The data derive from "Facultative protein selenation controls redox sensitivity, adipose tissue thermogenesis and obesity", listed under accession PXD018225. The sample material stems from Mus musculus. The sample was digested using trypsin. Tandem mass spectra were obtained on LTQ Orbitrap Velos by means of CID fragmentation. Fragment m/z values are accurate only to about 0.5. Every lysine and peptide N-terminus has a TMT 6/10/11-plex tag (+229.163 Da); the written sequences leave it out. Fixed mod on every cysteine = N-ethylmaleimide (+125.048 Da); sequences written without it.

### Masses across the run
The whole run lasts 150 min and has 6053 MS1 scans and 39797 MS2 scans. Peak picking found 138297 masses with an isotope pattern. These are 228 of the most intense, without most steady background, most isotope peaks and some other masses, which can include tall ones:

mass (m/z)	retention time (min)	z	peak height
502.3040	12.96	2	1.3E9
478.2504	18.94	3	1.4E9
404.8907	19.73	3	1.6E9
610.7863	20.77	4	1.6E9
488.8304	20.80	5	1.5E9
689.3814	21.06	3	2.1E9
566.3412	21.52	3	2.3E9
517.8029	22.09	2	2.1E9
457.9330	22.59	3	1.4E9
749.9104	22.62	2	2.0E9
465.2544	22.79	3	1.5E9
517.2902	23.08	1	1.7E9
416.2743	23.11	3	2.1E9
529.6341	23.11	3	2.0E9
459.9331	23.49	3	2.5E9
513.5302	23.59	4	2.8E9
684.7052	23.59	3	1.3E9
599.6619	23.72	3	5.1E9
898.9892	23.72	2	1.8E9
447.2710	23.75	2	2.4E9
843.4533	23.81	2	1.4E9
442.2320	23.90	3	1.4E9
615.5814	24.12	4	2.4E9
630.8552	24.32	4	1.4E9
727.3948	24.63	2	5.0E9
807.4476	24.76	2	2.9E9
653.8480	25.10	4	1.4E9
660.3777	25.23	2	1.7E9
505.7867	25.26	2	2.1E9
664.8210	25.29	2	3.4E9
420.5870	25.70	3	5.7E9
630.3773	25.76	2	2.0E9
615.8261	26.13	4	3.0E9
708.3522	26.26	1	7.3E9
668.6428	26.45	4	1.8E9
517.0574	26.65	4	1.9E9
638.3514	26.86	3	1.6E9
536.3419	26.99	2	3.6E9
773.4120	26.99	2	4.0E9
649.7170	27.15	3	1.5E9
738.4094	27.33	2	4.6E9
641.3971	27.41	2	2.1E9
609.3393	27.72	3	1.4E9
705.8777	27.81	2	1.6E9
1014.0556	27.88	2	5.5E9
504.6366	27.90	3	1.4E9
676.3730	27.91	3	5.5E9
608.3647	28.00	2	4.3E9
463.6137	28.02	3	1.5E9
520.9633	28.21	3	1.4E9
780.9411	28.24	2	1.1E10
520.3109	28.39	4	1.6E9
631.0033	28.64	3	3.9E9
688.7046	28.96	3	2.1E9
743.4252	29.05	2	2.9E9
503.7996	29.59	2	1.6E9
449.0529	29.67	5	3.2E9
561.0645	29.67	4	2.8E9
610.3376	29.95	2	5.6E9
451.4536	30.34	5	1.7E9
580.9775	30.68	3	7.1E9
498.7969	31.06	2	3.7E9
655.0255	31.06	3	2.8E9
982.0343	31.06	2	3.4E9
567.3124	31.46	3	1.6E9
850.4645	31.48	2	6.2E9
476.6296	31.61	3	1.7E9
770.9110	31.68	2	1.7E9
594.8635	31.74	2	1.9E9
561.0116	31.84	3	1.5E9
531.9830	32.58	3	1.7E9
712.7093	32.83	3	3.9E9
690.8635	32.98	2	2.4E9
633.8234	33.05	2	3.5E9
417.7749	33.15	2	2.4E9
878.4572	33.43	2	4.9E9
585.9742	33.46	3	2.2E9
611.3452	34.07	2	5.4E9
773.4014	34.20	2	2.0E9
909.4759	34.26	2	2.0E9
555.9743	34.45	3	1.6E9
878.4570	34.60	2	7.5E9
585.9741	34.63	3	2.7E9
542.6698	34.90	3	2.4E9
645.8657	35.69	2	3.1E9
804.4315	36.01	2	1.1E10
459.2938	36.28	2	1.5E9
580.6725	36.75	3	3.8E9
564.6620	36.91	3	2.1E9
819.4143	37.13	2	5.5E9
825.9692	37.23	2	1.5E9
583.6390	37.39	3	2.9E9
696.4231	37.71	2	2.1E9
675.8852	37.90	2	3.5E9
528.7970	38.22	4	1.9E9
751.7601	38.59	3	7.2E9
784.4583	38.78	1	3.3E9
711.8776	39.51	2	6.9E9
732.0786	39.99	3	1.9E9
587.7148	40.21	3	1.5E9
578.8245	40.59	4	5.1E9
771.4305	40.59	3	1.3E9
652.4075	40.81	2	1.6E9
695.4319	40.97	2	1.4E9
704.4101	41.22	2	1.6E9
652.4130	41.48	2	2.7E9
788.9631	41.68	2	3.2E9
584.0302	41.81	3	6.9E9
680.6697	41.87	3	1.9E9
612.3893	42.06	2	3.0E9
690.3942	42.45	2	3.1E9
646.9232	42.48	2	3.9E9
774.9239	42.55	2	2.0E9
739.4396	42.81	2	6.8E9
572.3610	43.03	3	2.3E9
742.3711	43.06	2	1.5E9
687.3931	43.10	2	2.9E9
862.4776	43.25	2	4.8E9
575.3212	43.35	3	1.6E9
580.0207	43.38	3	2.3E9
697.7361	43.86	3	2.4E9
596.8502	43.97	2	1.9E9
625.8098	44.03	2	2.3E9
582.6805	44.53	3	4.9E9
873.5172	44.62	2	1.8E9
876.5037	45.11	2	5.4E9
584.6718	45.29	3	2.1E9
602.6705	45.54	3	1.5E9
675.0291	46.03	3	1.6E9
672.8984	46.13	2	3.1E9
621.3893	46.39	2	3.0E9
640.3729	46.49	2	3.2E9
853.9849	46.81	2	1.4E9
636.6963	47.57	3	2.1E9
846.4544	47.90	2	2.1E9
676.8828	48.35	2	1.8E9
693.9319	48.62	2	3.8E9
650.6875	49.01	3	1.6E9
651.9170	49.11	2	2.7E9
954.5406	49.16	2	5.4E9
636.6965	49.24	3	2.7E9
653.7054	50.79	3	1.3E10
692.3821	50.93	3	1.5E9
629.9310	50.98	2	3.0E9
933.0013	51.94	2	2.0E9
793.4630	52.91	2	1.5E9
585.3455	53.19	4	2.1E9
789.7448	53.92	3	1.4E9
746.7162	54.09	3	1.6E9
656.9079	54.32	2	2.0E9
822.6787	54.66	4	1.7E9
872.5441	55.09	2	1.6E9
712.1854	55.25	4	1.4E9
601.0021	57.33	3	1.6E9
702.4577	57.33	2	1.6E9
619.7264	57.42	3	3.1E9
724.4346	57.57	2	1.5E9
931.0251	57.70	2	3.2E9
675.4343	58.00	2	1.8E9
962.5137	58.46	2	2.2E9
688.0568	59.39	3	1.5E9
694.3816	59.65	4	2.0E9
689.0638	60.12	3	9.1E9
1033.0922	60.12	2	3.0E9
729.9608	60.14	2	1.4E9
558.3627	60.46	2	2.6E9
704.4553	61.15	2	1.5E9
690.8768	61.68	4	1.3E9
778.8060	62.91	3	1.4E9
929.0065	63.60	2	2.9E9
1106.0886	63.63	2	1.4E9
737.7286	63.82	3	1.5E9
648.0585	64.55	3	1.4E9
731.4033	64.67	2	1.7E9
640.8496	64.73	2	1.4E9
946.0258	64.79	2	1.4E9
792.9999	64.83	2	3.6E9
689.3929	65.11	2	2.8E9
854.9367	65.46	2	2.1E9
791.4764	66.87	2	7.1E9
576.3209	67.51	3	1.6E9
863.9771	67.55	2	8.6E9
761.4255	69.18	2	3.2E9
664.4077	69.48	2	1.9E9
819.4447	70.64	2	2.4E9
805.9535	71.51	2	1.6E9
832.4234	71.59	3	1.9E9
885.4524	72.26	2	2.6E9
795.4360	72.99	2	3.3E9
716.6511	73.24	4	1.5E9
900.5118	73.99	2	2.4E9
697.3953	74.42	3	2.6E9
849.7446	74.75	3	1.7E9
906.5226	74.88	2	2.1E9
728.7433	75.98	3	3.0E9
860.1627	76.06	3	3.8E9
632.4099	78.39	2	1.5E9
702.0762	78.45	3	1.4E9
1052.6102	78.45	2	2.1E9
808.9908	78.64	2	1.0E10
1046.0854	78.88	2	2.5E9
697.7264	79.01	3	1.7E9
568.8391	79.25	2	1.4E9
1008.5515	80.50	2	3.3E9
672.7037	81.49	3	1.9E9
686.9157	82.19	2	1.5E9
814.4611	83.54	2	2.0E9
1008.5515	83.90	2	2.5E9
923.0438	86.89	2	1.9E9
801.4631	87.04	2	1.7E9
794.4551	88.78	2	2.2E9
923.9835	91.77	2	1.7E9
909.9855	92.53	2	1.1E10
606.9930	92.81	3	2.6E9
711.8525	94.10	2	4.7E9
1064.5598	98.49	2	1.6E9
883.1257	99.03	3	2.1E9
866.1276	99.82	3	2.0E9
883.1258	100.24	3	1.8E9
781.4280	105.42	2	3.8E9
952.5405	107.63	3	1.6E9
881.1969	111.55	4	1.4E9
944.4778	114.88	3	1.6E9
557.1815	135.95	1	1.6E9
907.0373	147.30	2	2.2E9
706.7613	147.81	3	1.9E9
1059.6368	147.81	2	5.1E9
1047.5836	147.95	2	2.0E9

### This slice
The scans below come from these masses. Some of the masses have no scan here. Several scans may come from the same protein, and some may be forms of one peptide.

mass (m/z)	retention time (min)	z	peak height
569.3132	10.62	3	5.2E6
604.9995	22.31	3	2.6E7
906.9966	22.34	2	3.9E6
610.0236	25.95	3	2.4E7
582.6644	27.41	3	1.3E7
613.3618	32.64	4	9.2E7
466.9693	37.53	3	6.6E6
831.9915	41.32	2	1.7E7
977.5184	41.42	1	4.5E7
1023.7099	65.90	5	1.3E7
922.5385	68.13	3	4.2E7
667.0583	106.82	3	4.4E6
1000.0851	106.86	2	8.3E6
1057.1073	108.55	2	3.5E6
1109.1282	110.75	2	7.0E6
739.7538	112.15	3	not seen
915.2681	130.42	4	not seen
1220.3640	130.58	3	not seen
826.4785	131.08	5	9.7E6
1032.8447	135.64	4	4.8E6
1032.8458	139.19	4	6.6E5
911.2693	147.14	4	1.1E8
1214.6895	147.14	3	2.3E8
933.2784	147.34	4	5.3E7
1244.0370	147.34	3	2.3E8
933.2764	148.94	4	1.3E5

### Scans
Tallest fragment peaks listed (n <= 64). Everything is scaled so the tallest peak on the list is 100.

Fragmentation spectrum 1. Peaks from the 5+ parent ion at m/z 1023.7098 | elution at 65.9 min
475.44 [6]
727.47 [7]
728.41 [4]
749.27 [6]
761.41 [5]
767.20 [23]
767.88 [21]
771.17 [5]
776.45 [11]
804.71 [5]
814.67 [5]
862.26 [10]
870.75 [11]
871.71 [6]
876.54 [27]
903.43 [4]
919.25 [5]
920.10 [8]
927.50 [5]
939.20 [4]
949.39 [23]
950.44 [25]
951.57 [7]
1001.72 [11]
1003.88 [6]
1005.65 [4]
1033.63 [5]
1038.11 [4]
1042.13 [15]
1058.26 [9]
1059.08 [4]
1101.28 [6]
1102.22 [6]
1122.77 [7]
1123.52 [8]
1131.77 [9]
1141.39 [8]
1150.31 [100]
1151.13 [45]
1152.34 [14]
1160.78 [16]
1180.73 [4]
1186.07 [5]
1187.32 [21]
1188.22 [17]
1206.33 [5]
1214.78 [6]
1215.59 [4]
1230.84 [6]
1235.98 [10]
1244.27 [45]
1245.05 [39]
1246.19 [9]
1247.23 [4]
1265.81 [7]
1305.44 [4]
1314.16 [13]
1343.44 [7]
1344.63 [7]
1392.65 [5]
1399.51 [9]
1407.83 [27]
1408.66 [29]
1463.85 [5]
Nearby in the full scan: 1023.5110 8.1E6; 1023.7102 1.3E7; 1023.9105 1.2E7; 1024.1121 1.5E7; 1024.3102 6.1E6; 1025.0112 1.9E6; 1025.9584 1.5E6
Identified fragments:
y2 +VK: 475.44
y4 +HD: 727.47
y9++: 771.17
y10++ +S: 814.67
y13++ +GTI: 950.44
y17++: 1150.31
y18++ +E: 1214.78
y20++ +PT: 1314.16
y20+++: 876.54
b5: 949.39
b15++: 1187.32
b16++ +N: 1244.27
b13++ or y15++: 1058.26
b19++ or y8-H2O: 1407.83
y4 isotope: 728.41
Best match: DYYYDPFKGDDYNEENPTEPSSEGTISDKEIVHDVK isolated at M+2 (confidence 90%)
Protein: Amyloid beta precursor like protein 2 (Aplp2, Q06335)

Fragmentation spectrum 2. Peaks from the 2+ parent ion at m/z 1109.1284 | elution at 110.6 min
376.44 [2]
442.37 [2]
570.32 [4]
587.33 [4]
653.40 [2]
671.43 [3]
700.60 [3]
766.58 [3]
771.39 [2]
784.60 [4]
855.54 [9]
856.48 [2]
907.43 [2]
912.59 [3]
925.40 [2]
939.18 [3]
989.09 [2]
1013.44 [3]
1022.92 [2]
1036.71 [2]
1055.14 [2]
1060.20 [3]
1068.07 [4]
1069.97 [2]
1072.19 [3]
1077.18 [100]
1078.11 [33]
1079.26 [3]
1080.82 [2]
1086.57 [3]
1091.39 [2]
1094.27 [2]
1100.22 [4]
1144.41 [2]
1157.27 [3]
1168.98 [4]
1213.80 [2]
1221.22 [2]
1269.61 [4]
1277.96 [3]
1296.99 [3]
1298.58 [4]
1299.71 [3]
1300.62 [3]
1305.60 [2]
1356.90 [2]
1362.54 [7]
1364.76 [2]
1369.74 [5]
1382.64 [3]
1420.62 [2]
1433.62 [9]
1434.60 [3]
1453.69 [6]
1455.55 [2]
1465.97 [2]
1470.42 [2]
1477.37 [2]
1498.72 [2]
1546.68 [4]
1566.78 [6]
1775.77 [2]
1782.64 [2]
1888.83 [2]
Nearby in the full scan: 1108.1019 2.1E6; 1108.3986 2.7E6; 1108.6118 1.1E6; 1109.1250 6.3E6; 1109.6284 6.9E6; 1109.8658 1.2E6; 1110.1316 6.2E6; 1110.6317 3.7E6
Identified fragments:
y8: 1077.18
y9 +C: 1305.60
y10 +G: 1362.54
y11 +A: 1433.62
y12 +L: 1546.68
y15 +GAT: 1775.77
b4: 570.32
b5 +T: 671.43
b6 +L: 784.60
b7 +A: 855.54
b8 +G: 912.59
b10 +CE: 1269.61
b11 +L: 1382.64
b12 +A: 1453.69
b13 +L: 1566.78
b5-H2O: 653.40
b6-H2O: 766.58
b11-H2O: 1364.76
precursor-H2O++: 1100.22
b7 isotope: 856.48
y8 isotope: 1078.11
y11 isotope: 1434.60
Best match: VLGATLAGCELALGM(ox)AK (confidence 99%)
Protein: Perilipin-1 (Plin1, Q8CGN5)

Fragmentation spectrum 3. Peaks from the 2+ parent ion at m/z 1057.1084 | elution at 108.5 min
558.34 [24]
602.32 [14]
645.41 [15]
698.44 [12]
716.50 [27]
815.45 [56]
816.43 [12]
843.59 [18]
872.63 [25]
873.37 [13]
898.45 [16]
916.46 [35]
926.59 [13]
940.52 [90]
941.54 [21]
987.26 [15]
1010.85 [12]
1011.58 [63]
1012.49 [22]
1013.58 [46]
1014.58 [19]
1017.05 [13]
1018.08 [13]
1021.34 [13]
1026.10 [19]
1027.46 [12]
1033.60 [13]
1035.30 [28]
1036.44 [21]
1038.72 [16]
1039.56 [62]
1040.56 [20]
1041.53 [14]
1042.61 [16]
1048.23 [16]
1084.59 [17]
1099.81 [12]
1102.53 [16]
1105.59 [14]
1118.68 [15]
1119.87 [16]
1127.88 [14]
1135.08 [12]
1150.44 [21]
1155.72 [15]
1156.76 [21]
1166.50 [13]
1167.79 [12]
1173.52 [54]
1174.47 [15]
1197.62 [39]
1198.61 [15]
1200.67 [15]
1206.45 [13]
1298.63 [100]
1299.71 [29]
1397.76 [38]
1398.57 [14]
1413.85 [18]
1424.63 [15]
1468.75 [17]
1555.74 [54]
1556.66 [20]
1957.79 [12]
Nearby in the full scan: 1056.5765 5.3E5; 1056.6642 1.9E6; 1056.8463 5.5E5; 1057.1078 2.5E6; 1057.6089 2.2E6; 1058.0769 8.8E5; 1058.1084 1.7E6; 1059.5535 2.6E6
Identified fragments:
y6: 602.32
y9 +AAV: 843.59
y10 +P: 940.52
y11 +A: 1011.58
y12 +W: 1197.62
y13 +T: 1298.63
y14 +V: 1397.76
y15 +A: 1468.75
y16 +S: 1555.74
b3 +NTI: 558.34
b4 +S: 645.41
b5 +A: 716.50
b6 +V: 815.45
b7 +T: 916.46
b8 +W: 1102.53
b9 +A: 1173.52
b5-H2O: 698.44
b7-H2O: 898.45
b8-H2O: 1084.59
precursor-H2O++: 1048.23
b6 isotope: 816.43
y10 isotope: 941.54
y11 isotope: 1012.49
b9 isotope: 1174.47
y12 isotope: 1198.61
y13 isotope: 1299.71
y14 isotope: 1398.57
y16 isotope: 1556.66
Best match: NTISAVTWAPAAVLGTVGR (confidence 99%)
Protein: Perilipin-1 (Plin1, Q8CGN5)

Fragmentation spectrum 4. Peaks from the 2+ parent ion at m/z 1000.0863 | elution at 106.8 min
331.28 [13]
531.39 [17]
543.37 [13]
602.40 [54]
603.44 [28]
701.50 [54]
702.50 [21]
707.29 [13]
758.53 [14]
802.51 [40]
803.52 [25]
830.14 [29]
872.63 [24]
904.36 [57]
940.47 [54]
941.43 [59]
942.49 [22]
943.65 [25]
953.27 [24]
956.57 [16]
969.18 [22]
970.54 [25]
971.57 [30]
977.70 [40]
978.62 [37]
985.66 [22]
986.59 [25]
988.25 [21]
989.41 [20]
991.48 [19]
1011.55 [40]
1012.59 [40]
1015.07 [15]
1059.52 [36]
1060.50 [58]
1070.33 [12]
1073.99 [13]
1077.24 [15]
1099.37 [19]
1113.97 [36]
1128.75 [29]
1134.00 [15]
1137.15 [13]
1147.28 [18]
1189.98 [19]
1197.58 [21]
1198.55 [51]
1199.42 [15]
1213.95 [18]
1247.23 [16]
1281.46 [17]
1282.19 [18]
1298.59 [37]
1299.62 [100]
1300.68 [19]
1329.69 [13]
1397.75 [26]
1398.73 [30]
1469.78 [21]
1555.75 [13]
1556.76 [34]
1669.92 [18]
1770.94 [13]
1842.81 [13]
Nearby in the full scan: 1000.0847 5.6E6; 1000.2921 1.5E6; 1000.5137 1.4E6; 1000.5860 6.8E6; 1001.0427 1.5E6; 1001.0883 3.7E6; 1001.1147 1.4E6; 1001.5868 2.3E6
Relative to scan 3, the neutral mass is about 114.04 Da lighter. Shared peaks include scan 3's y10, y11, y12, y13 and y16. Shifted by that mass: that scan's b4 to 531.39 (b3 here), b7 to 802.51 (b6 here), b9 to 1059.52 (b8 here).
Identified fragments:
y10: 940.47
y11 +A: 1011.55
y12 +W: 1197.58
y13 +T: 1298.59
y16 +SAV: 1555.75
b3 +TIS: 531.39
b6 +AVT: 802.51
b8 +WA: 1059.52
b7-H2O: 970.54
y3 or b1: 331.28
y6 or b4: 602.40
y7 or b5: 701.50
y14 or b12: 1397.75
b6 isotope: 803.52
Best match: TISAVTWAPAAVLGTVGR (confidence 99%)
Protein: Perilipin-1 (Plin1, Q8CGN5)

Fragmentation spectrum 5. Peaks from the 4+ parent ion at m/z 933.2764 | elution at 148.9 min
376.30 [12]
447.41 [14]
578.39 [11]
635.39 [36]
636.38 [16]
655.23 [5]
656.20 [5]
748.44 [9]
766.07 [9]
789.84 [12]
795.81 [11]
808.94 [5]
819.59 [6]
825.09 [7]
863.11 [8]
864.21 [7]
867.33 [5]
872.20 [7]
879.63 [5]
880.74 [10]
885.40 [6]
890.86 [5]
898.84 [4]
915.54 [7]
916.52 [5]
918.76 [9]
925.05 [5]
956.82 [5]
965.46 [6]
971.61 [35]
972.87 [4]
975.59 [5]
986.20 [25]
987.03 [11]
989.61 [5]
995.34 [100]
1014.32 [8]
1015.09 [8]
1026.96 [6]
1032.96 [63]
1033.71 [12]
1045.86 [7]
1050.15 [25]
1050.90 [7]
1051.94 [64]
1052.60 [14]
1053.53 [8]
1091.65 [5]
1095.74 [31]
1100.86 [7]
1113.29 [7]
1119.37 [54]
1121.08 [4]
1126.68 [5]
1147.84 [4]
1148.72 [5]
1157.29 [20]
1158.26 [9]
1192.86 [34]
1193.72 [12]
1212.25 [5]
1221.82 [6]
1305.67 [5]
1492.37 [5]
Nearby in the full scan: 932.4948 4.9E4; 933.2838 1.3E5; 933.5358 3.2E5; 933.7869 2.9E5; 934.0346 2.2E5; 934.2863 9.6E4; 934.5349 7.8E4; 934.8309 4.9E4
Identified fragments:
y1 +K: 376.30
y2 +A: 447.41
y3 +M: 578.39
y4 +G: 635.39
y5 +L: 748.44
y6 +A: 819.59
y12++: 766.07
y15++ +GAT: 880.74
b15++: 986.20
b17++ +GA: 1050.15
b19++ +TL: 1157.29
b20++ +A: 1192.86
y7-NH3: 915.54
b18-H2O++: 1091.65
b21-H2O++: 1212.25
y4 isotope: 636.38
y7-NH3 isotope: 916.52
Best match: NSISVPIASTSDKVLGATLAGCELALGMAK (confidence 90%)
Protein: Perilipin-1 (Plin1, Q8CGN5)

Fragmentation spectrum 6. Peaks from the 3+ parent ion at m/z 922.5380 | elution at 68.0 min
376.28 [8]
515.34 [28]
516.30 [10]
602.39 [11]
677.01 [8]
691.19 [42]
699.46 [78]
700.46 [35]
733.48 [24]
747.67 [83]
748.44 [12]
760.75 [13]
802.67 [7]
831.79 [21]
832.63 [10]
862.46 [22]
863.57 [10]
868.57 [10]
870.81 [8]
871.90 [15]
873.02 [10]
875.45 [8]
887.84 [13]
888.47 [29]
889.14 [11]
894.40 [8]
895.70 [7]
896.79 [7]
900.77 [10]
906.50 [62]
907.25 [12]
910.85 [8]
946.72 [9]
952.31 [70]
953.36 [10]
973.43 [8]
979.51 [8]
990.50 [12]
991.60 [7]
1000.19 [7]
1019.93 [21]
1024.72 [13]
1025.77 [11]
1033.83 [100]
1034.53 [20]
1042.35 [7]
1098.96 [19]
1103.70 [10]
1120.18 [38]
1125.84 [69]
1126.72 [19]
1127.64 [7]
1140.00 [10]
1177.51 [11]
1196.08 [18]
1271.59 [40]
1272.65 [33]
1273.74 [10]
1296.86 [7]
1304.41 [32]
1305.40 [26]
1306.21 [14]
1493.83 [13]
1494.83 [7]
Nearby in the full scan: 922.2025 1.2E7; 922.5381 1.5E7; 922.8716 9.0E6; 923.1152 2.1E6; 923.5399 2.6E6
Identified fragments:
y1 +K: 376.28
y3 +PE: 602.39
y4 +P: 699.46
y5 +Y: 862.46
y6 +Q: 990.50
y7 +L: 1103.70
y9 +PA: 1271.59
y11++ +KI: 871.90
y15++: 1125.84
b3 +GLD: 515.34
b6 +HLE: 894.40
b8++ +EK: 691.19
b9 +I: 1493.83
b9++: 747.67
b11++ +PA: 831.79
b12++ +L: 888.47
b13++ +Q: 952.31
b14++ +Y: 1033.83
y6-NH3: 973.43
b14-H2O++: 1024.72
b3 isotope: 516.30
y4 isotope: 700.46
y5 isotope: 863.57
y9 isotope: 1272.65
b9 isotope: 1494.83
Best match: GLDHLEEKIPALQYPPEK isolated at M+1 (confidence 99%)
Protein: Perilipin-1 (Plin1, Q8CGN5)

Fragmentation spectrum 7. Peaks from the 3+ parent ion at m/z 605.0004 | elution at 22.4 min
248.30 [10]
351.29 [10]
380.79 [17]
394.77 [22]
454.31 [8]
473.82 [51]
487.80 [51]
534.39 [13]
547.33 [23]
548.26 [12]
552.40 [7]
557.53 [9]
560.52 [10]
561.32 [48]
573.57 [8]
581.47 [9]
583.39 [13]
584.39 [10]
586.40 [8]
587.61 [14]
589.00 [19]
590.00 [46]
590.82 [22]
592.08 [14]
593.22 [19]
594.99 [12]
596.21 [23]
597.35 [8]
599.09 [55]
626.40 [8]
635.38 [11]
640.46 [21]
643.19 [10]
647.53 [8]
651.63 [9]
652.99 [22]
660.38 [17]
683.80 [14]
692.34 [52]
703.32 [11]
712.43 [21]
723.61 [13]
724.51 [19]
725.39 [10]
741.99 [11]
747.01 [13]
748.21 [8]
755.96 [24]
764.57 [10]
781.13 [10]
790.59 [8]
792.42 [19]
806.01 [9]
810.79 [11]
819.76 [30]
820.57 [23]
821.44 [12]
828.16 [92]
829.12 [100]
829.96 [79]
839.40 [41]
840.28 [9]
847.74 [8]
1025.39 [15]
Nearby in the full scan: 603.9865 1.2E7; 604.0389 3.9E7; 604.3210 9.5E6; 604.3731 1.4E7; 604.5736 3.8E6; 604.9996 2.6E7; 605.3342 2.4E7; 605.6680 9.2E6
Identified fragments:
y5: 534.39
y6 +T: 635.38
y7 +G: 692.34
y8 +F: 839.40
y9 +W: 1025.39
b1 +K: 587.61
b2++ +N: 351.29
b3++ +S: 394.77
b4++ +W: 487.80
b5++ +F: 561.32
b6++ +G: 590.00
b7++ +T: 640.46
b8++ +S: 683.80
b9++ +G: 712.43
b10++ +S: 755.96
b11++ +Q: 819.76
b5-H2O++: 552.40
b10-H2O++: 747.01
precursor-H2O+++: 599.09
y8 isotope: 840.28
Best match: KNSWFGTSGSQR (confidence 99%)
Protein: Serine protease HTRA2, mitochondrial (Htra2, Q9JIY5)

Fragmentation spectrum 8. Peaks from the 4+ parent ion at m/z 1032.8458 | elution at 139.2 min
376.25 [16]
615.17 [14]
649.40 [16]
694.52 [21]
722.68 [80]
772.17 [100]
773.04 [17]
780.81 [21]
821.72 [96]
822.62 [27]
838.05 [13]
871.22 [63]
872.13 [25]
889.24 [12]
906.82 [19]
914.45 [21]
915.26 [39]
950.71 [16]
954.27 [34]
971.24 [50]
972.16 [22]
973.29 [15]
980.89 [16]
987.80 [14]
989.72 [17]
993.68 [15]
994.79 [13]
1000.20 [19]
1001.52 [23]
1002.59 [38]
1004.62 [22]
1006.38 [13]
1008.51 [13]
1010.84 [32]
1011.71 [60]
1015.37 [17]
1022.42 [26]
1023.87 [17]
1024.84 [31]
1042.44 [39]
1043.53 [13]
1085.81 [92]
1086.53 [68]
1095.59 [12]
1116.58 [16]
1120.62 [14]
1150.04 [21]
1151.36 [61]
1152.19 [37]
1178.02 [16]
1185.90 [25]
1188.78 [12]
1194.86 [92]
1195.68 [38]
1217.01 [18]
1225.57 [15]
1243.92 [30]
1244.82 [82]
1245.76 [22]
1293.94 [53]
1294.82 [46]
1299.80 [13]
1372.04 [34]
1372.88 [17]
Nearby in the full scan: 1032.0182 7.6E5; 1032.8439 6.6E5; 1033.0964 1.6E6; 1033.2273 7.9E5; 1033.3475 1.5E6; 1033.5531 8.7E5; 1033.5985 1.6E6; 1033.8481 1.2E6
Identified fragments:
y1 +K: 376.25
y13++: 993.68
y15++ +SP: 1085.81
y16++ +M: 1151.36
y17++ +S: 1194.86
y19++ +VV: 1293.94
y21++ +GV: 1372.04
b5: 987.80
b7++ +LQ: 615.17
b10++ +SAG: 722.68
b11++ +V: 772.17
b12++ +V: 821.72
b13++ +V: 871.22
b16++ +SMS: 1023.87
y5-H2O: 1120.62
b15-H2O++: 971.24
Best match: EKISALQSAGVVVSMSPAQLGTTIYKEFEK (confidence 90%)
Protein: Succinate--CoA ligase [ADP/GDP-forming] subunit alpha, mitochondrial (Suclg1, Q9WUM5)

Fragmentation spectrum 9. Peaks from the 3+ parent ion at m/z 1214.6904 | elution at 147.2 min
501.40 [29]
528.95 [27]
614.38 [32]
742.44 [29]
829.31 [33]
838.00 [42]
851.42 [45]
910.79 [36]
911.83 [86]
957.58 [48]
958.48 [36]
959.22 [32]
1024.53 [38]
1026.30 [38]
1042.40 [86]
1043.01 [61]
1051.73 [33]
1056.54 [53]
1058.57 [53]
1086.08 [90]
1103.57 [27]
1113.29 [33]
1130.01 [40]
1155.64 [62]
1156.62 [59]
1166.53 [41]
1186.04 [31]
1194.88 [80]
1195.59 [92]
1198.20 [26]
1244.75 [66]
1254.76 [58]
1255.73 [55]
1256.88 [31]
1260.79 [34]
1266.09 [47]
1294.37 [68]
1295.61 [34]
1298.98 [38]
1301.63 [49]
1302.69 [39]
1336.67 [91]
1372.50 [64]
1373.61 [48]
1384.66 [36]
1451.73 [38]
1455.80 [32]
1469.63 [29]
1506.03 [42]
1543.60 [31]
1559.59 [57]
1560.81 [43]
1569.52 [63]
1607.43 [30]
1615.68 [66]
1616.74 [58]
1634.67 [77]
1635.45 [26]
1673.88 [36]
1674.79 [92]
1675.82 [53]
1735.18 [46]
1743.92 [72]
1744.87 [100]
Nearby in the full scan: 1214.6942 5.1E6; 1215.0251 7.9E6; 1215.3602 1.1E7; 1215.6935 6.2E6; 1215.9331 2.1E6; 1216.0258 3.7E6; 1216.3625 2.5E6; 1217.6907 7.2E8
Against scan 8, the neutral mass is about 486.30 Da lighter. Shared peaks include scan 8's y15++ and y17++. Moved by the same mass, divided by the ion's charge: scan 8's b5 to 501.40 (b3 here), b11++ to 528.95 (b9++ here).
Identified fragments:
y6: 1301.63
y10: 1673.88
y14++: 1042.40
y15++ +S: 1086.08
y17++ +SM: 1194.88
b3 +ISA: 501.40
b4 +L: 614.38
b5 +Q: 742.44
b8 +SAG: 957.58
b9 +V: 1056.54
b9++: 528.95
b10 +V: 1155.64
b11 +V: 1254.76
b26++: 1569.52
b6 or b15++: 829.31
b8 isotope: 958.48
b11 isotope: 1255.73
y6 isotope: 1302.69
Best match: ISALQSAGVVVSMSPAQLGTTIYKEFEK (confidence 99%)
Protein: Succinate--CoA ligase [ADP/GDP-forming] subunit alpha, mitochondrial (Suclg1, Q9WUM5)

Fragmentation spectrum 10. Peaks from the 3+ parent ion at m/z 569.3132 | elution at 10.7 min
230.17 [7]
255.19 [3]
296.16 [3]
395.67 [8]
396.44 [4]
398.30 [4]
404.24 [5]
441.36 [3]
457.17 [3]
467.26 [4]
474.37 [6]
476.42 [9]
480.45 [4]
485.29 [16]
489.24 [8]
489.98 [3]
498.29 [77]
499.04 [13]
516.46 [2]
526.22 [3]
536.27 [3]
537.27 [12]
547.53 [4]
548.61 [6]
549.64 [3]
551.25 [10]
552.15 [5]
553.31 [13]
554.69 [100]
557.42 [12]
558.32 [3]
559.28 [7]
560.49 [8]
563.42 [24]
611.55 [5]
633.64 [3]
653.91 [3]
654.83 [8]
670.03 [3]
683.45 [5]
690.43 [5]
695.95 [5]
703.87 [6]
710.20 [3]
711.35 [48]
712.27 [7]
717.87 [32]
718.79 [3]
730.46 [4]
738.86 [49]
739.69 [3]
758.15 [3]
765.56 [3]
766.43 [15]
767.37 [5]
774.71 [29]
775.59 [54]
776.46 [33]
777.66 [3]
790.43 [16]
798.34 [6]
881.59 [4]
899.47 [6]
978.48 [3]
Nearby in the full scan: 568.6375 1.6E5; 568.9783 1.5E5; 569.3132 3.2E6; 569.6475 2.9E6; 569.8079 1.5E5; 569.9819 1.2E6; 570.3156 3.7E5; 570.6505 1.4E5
Identified fragments:
y7++: 404.24
y9++ +ST: 498.29
y11++ +PE: 611.55
y12++ +S: 654.83
y13++ +A: 690.43
b2 +PA: 398.30
b3 +S: 485.29
b5 +PE: 711.35
b6 +S: 798.34
b7 +T: 899.47
b11++: 653.91
b12++ +Q: 717.87
b13++ +P: 766.43
y5-NH3: 537.27
y7-NH3: 790.43
b3-H2O: 467.26
b5 isotope: 712.27
Best match: PASPESTPRPGQPR (confidence 99%)
Protein: Perilipin-1 (Plin1, Q8CGN5)

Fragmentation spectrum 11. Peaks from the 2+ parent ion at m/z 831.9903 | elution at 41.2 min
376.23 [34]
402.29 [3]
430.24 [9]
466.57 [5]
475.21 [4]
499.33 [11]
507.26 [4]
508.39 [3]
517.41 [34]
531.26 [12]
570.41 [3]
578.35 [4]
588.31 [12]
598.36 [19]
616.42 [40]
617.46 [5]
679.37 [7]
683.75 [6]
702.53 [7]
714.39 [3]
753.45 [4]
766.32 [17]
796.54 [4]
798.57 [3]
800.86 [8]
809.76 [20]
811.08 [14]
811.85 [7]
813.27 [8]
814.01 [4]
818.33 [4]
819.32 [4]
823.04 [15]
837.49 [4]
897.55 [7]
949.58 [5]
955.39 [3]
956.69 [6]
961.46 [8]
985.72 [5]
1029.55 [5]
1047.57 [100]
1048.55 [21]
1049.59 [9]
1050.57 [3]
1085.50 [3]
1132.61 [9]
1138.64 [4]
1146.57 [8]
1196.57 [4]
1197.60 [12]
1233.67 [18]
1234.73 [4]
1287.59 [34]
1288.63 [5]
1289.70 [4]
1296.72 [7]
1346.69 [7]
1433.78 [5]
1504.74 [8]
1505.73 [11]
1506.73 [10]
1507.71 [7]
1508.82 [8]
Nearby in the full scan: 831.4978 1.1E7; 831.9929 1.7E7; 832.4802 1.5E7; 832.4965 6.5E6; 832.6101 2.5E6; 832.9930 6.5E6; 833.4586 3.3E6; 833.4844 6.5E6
Identified fragments:
y1 +K: 376.23
y3 +SD: 578.35
y4 +T: 679.37
y5 +S: 766.32
y6 +A: 837.49
y8 +PI: 1047.57
y9 +V: 1146.57
y10 +S: 1233.67
y11 +I: 1346.69
b2 +SI: 430.24
b3 +S: 517.41
b4 +V: 616.42
b7 +PIA: 897.55
b9 +ST: 1085.50
b11 +SD: 1287.59
y8-H2O: 1029.55
b3-H2O: 499.33
b4-H2O: 598.36
a2: 402.29
a4: 588.31
a6: 798.57
precursor-H2O++: 823.04
y8 isotope: 1048.55
y10 isotope: 1234.73
b11 isotope: 1288.63
Best match: SISVPIASTSDK (confidence 99%)
Protein: Perilipin-1 (Plin1, Q8CGN5)

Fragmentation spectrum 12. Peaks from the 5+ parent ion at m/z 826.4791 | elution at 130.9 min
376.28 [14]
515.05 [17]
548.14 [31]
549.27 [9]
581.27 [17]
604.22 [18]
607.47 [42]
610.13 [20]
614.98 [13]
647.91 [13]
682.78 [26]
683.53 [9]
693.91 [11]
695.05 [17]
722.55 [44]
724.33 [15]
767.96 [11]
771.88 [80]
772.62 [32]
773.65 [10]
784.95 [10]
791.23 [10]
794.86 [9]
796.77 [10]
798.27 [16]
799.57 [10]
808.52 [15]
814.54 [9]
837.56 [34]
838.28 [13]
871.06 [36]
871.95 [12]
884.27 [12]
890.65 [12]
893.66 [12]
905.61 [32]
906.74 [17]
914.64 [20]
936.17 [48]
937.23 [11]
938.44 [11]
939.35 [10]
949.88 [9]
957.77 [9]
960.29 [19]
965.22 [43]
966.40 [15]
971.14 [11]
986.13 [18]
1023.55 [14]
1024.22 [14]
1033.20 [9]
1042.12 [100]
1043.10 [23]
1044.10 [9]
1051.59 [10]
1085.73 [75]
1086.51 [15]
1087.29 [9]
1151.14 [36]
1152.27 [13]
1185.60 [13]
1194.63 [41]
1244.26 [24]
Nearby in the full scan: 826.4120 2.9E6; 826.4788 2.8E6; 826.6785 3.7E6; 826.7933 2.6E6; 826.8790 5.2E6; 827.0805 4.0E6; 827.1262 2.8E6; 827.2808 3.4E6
The same neutral mass as scan 8, at another charge, but 8 min earlier. Recurring here: that scan's b10++, b11++, b13++, b16++, y1, y15++, y16++ and y17++.
Identified fragments:
y1 +K: 376.28
y10++: 837.56
y15++: 1085.73
y15+++: 724.33
y16++ +M: 1151.14
y16+++: 767.96
y17++ +S: 1194.63
y18++ +V: 1244.26
b7++: 614.98
b9++ +SA: 693.91
b10++ +G: 722.55
b11++ +V: 771.88
b13++ +VV: 871.06
b14++ +S: 914.64
b16++ +MS: 1023.55
y14++ or y25-H2O+++: 1042.12
Best match: EKISALQSAGVVVSMSPAQLGTTIYKEFEK (confidence 99%)
Protein: Succinate--CoA ligase [ADP/GDP-forming] subunit alpha, mitochondrial (Suclg1, Q9WUM5)

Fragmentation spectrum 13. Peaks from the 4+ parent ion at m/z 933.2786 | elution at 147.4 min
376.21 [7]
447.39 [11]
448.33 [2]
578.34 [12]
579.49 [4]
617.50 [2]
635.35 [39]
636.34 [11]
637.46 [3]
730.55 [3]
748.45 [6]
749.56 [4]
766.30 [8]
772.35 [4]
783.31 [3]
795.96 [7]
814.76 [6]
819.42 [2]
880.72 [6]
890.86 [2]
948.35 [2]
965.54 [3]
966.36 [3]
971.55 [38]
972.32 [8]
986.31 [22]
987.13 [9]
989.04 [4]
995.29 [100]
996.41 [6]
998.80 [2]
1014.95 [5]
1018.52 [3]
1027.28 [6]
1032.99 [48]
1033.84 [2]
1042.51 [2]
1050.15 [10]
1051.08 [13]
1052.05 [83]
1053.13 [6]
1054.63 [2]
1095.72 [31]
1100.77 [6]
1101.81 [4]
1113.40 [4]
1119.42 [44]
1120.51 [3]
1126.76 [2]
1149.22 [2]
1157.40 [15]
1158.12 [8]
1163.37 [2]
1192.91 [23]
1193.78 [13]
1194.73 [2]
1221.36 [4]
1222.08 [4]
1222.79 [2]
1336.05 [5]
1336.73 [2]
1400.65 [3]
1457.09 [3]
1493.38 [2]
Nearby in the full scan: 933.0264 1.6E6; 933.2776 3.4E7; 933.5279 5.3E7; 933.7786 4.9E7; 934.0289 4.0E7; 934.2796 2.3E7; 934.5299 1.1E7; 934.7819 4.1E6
The same precursor as scan 5, but 2 min earlier. Recurring here: that scan's b20++, y1, y2, y3, y4, y5, y6 and y12++.
Identified fragments:
y1 +K: 376.21
y2 +A: 447.39
y3 +M: 578.34
y4 +G: 635.35
y5 +L: 748.45
y6 +A: 819.42
y12++: 766.30
y19++: 1222.79
b15++: 986.31
b17++ +GA: 1050.15
b19++ +TL: 1157.40
b20++ +A: 1192.91
b21++ +G: 1221.36
y11-NH3: 1400.65
y2 isotope: 448.33
y3 isotope: 579.49
y4 isotope: 636.34
y5 isotope: 749.56
Best match: NSISVPIASTSDKVLGATLAGCELALGMAK (confidence 99%)
Protein: Perilipin-1 (Plin1, Q8CGN5)

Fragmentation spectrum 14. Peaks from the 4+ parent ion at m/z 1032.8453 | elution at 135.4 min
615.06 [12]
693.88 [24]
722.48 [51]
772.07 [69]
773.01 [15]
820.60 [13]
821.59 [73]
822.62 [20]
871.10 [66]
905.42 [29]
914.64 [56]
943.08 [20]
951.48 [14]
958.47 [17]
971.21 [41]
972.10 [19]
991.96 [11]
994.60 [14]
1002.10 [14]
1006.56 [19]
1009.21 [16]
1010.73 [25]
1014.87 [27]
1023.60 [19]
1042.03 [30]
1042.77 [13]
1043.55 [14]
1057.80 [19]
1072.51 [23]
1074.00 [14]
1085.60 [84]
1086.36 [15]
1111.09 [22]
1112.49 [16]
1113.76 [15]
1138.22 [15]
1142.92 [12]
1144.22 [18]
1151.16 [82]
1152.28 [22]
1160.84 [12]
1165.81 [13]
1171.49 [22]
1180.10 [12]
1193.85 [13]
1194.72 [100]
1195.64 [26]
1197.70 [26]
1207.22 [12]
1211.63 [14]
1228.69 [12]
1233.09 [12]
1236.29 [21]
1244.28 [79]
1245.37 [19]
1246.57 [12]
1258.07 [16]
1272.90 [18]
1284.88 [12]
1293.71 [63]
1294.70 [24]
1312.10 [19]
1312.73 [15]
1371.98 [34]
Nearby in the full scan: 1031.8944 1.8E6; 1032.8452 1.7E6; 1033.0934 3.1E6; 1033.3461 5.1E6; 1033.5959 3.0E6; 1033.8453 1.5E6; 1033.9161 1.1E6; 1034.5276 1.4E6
Same precursor as scan 8, but 4 min earlier. Shared peaks include scan 8's b12++, b13++, b16++, y15++, y16++, y17++, y19++ and y21++.
Identified fragments:
y15++: 1085.60
y16++ +M: 1151.16
y17++ +S: 1194.72
y18++ +V: 1244.28
y19++ +V: 1293.71
y21++ +GV: 1371.98
b7++: 615.06
b9++ +SA: 693.88
b10++ +G: 722.48
b11++ +V: 772.07
b12++ +V: 821.59
b13++ +V: 871.10
b14++ +S: 914.64
b16++ +MS: 1023.60
b15-H2O++: 971.21
b7 or b20++: 1228.69
Best match: EKISALQSAGVVVSMSPAQLGTTIYKEFEK (confidence 90%)
Protein: Succinate--CoA ligase [ADP/GDP-forming] subunit alpha, mitochondrial (Suclg1, Q9WUM5)

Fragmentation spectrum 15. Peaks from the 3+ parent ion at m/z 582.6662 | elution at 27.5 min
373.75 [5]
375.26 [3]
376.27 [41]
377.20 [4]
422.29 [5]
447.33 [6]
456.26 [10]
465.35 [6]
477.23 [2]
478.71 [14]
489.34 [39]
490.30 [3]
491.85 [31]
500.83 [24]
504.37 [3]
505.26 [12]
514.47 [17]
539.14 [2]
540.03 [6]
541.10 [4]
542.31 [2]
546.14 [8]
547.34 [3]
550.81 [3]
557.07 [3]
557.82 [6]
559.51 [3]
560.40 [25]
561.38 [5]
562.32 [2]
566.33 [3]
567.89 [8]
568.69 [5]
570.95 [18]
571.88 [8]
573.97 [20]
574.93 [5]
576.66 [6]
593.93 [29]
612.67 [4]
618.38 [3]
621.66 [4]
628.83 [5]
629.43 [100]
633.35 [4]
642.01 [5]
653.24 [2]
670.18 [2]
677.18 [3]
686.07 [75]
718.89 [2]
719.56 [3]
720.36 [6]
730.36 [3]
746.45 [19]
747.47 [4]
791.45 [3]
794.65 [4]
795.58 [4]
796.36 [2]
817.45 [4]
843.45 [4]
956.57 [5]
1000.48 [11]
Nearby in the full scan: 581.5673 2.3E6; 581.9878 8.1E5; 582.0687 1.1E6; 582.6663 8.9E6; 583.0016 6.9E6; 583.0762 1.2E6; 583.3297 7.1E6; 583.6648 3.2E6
Identified fragments:
y1 +K: 376.27
y2 +L: 489.34
y3 +A: 560.40
y4 +W: 746.45
y5 +A: 817.45
b7: 1000.48
b7++: 500.83
b8++ +W: 593.93
b9++ +A: 629.43
b10++ +L: 686.07
b6-H2O++: 456.26
b7-H2O++: 491.85
y1 isotope: 377.20
y2 isotope: 490.30
y3 isotope: 561.38
y4 isotope: 747.47
Best match: HTMQTTAWALK (confidence 99%)
Protein: Perilipin-1 (Plin1, Q8CGN5)

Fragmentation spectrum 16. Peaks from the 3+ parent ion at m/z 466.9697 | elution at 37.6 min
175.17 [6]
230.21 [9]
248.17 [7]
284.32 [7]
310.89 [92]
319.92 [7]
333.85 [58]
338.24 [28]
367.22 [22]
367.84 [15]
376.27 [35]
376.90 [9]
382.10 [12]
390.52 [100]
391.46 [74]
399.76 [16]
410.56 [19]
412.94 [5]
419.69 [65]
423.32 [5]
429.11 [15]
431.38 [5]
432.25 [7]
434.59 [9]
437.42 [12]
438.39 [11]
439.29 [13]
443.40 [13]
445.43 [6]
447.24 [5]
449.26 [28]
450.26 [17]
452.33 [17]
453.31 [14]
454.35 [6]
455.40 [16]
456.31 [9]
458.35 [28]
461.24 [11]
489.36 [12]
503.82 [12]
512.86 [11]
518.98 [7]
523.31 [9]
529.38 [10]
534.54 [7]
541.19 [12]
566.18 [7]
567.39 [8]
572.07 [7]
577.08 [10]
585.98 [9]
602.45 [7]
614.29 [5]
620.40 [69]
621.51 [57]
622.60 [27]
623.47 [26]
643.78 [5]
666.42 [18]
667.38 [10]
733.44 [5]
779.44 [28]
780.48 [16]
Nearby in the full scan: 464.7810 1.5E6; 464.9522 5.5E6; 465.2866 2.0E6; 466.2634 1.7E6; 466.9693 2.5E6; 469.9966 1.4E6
Identified fragments:
y1 +K: 376.27
y2 +F: 523.31
y3 +P: 620.40
y3++: 310.89
y4 +I: 733.44
y4++: 367.22
b3 +SHI: 567.39
b3++: 284.32
b4 +V: 666.42
b4++: 333.85
b5 +I: 779.44
b5++: 390.52
y3-H2O: 602.45
precursor-H2O+++: 461.24
b4 isotope: 667.38
b5 isotope: 780.48
Best match: SHIVIPFK (confidence 98%)
Protein: Amyloid beta precursor like protein 2 (Aplp2, Q06335)

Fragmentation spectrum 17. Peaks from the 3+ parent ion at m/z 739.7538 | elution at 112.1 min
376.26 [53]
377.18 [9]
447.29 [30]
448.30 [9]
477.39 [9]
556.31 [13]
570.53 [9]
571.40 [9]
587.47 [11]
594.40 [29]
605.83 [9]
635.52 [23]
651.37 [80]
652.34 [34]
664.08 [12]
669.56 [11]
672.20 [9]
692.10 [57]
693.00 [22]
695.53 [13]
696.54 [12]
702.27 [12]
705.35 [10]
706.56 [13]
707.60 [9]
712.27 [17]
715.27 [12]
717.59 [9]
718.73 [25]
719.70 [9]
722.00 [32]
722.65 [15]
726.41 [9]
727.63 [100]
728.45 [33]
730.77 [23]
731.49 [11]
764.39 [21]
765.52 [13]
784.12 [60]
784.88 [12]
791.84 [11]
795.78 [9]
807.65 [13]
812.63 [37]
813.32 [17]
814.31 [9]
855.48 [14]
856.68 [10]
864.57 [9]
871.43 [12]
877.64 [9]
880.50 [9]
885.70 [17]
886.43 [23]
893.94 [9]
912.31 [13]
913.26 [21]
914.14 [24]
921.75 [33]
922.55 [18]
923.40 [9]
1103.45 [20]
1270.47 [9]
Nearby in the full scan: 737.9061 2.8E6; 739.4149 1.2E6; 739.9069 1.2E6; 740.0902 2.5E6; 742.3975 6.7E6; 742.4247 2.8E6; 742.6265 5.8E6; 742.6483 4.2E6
Identified fragments:
y1 +K: 376.26
y2 +A: 447.29
y3 +M(ox): 594.40
y4 +G: 651.37
y5 +L: 764.39
y11++: 717.59
b7: 855.48
b10++ +GCE: 635.52
b11++ +L: 692.10
b12++ +A: 727.63
b13++ +L: 784.12
b14++ +G: 812.63
b15++ +M(ox): 886.43
b16++ +A: 921.75
y1 isotope: 377.18
y2 isotope: 448.30
y4 isotope: 652.34
y5 isotope: 765.52
Best match: VLGATLAGCELALGM(ox)AK (confidence 99%)
Protein: Perilipin-1 (Plin1, Q8CGN5)

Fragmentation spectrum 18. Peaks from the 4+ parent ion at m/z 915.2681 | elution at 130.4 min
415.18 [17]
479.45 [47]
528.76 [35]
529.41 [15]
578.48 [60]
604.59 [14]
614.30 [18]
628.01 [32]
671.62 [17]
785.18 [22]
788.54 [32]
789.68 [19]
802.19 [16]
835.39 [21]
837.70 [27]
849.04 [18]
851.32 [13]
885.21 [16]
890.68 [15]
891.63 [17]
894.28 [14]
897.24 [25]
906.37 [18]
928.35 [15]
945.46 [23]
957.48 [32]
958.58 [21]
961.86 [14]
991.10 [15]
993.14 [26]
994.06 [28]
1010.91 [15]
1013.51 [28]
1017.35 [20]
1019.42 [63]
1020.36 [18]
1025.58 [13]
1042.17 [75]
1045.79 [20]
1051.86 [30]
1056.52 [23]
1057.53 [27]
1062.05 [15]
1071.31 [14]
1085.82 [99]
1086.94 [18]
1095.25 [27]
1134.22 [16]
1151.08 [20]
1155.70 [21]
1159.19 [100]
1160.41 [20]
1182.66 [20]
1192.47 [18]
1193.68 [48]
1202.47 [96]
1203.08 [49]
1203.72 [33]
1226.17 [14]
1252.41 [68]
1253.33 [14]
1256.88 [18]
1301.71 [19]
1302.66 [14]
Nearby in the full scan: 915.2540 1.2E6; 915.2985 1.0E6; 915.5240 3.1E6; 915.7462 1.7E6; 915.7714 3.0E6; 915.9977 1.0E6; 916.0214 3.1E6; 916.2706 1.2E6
Relative to scan 9, the neutral mass is about 15.99 Da heavier. Recurring here: scan 9's b4, b8, b9, b10, y14++ and y15++. Moved by the same mass, divided by the ion's charge: scan 9's y17++ to 1202.47.
Identified fragments:
y11++: 894.28
y14++ +PAQ: 1042.17
y15++ +S: 1085.82
y16++ +M(ox): 1159.19
y17++ +S: 1202.47
y18++ +V: 1252.41
y18+++: 835.39
b4: 614.30
b8: 957.48
b8++: 479.45
b9 +V: 1056.52
b10 +V: 1155.70
b14++: 788.54
b18++: 993.14
y6 or y19++: 1301.71
b8 isotope: 958.58
Best match: ISALQSAGVVVSM(ox)SPAQLGTTIYKEFEK (confidence 90%)
Protein: Succinate--CoA ligase [ADP/GDP-forming] subunit alpha, mitochondrial (Suclg1, Q9WUM5)

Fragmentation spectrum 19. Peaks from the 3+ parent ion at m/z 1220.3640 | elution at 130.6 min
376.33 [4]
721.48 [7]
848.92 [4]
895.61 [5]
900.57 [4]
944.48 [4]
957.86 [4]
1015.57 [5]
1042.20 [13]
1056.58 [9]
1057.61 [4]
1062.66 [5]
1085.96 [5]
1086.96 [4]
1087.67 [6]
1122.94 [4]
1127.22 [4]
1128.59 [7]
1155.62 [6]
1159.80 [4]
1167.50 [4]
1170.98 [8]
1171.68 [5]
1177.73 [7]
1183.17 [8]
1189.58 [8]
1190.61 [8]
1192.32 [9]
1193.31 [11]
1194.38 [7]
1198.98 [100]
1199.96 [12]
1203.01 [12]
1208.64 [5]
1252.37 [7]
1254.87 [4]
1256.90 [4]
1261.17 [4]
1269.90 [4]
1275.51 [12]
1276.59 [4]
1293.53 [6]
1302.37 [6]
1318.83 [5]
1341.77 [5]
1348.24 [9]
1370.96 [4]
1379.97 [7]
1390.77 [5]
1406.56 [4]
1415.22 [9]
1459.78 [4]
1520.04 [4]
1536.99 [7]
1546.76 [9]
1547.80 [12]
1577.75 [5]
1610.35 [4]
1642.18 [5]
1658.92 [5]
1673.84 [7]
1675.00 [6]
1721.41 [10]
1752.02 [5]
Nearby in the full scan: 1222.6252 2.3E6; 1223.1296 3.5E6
Identified fragments:
y1 +K: 376.33
y10: 1673.84
y14++: 1042.20
y17++ +SM(ox)S: 1203.01
y21++: 1379.97
y22++ +A: 1415.22
b7: 900.57
b9 +GV: 1056.58
b10 +V: 1155.62
b11 +V: 1254.87
b12 +S: 1341.77
a14: 1547.80
b9 isotope: 1057.61
y10 isotope: 1675.00
Best match: ISALQSAGVVVSM(ox)SPAQLGTTIYKEFEK isolated at M+1 (confidence 50%) / ISALQSAGVVVSM(ox)SPAQ(deam)LGTTIYKEFEK (confidence 35%) / none of these (confidence 15%)
The 1 Da shift has two readings: isotope or deamidation.
Protein: Succinate--CoA ligase [ADP/GDP-forming] subunit alpha, mitochondrial (Suclg1, Q9WUM5)

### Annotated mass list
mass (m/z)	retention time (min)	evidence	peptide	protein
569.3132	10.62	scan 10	PASPESTPRPGQPR	Plin1
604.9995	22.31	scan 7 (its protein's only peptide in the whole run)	KNSWFGTSGSQR	Htra2 (rests on one peptide)
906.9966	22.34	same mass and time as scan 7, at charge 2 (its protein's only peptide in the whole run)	KNSWFGTSGSQR	Htra2 (rests on one peptide)
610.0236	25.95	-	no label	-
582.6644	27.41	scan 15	HTMQTTAWALK	Plin1
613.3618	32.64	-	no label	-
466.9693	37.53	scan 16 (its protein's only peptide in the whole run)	SHIVIPFK	Aplp2 (rests on one peptide)
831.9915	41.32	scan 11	SISVPIASTSDK	Plin1
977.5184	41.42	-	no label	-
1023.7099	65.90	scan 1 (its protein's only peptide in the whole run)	DYYYDPFKGDDYNEENPTEPSSEGTISDKEIVHDVK isolated at M+2	Aplp2 (rests on one peptide)
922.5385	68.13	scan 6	GLDHLEEKIPALQYPPEK isolated at M+1	Plin1
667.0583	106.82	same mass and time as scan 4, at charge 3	TISAVTWAPAAVLGTVGR	Plin1
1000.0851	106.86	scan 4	TISAVTWAPAAVLGTVGR	Plin1
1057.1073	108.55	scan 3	NTISAVTWAPAAVLGTVGR	Plin1
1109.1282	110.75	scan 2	VLGATLAGCELALGM(ox)AK	Plin1
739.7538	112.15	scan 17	VLGATLAGCELALGM(ox)AK	Plin1
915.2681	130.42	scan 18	ISALQSAGVVVSM(ox)SPAQLGTTIYKEFEK	Suclg1
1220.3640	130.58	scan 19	ISALQSAGVVVSM(ox)SPAQLGTTIYKEFEK isolated at M+1 (uncertain)	Suclg1
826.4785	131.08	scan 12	EKISALQSAGVVVSMSPAQLGTTIYKEFEK	Suclg1
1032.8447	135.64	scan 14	EKISALQSAGVVVSMSPAQLGTTIYKEFEK	Suclg1
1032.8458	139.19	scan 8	EKISALQSAGVVVSMSPAQLGTTIYKEFEK	Suclg1
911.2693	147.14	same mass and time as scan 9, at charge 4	ISALQSAGVVVSMSPAQLGTTIYKEFEK	Suclg1
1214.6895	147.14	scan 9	ISALQSAGVVVSMSPAQLGTTIYKEFEK	Suclg1
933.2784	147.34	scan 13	NSISVPIASTSDKVLGATLAGCELALGMAK	Plin1
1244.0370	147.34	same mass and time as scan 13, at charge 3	NSISVPIASTSDKVLGATLAGCELALGMAK	Plin1
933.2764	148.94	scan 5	NSISVPIASTSDKVLGATLAGCELALGMAK	Plin1

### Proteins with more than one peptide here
- Scans 1 and 16: 2 peptides of Amyloid beta precursor like protein 2 (Aplp2, Q06335). These scans cover residues 125-132 and 272-307 of its 707 residues.
- Scans 2, 3, 4, 5, 6, 10, 11, 13, 15 and 17: 8 peptides of Perilipin-1 (Plin1, Q8CGN5). These scans cover residues 94-111, 129-158, 231-241, 347-365 and 437-450 of its 517 residues.
- Scans 8, 9, 12, 14, 18 and 19: 2 peptides of Succinate--CoA ligase [ADP/GDP-forming] subunit alpha, mitochondrial (Suclg1, Q9WUM5). These scans cover residues 313-342 of its 346 residues.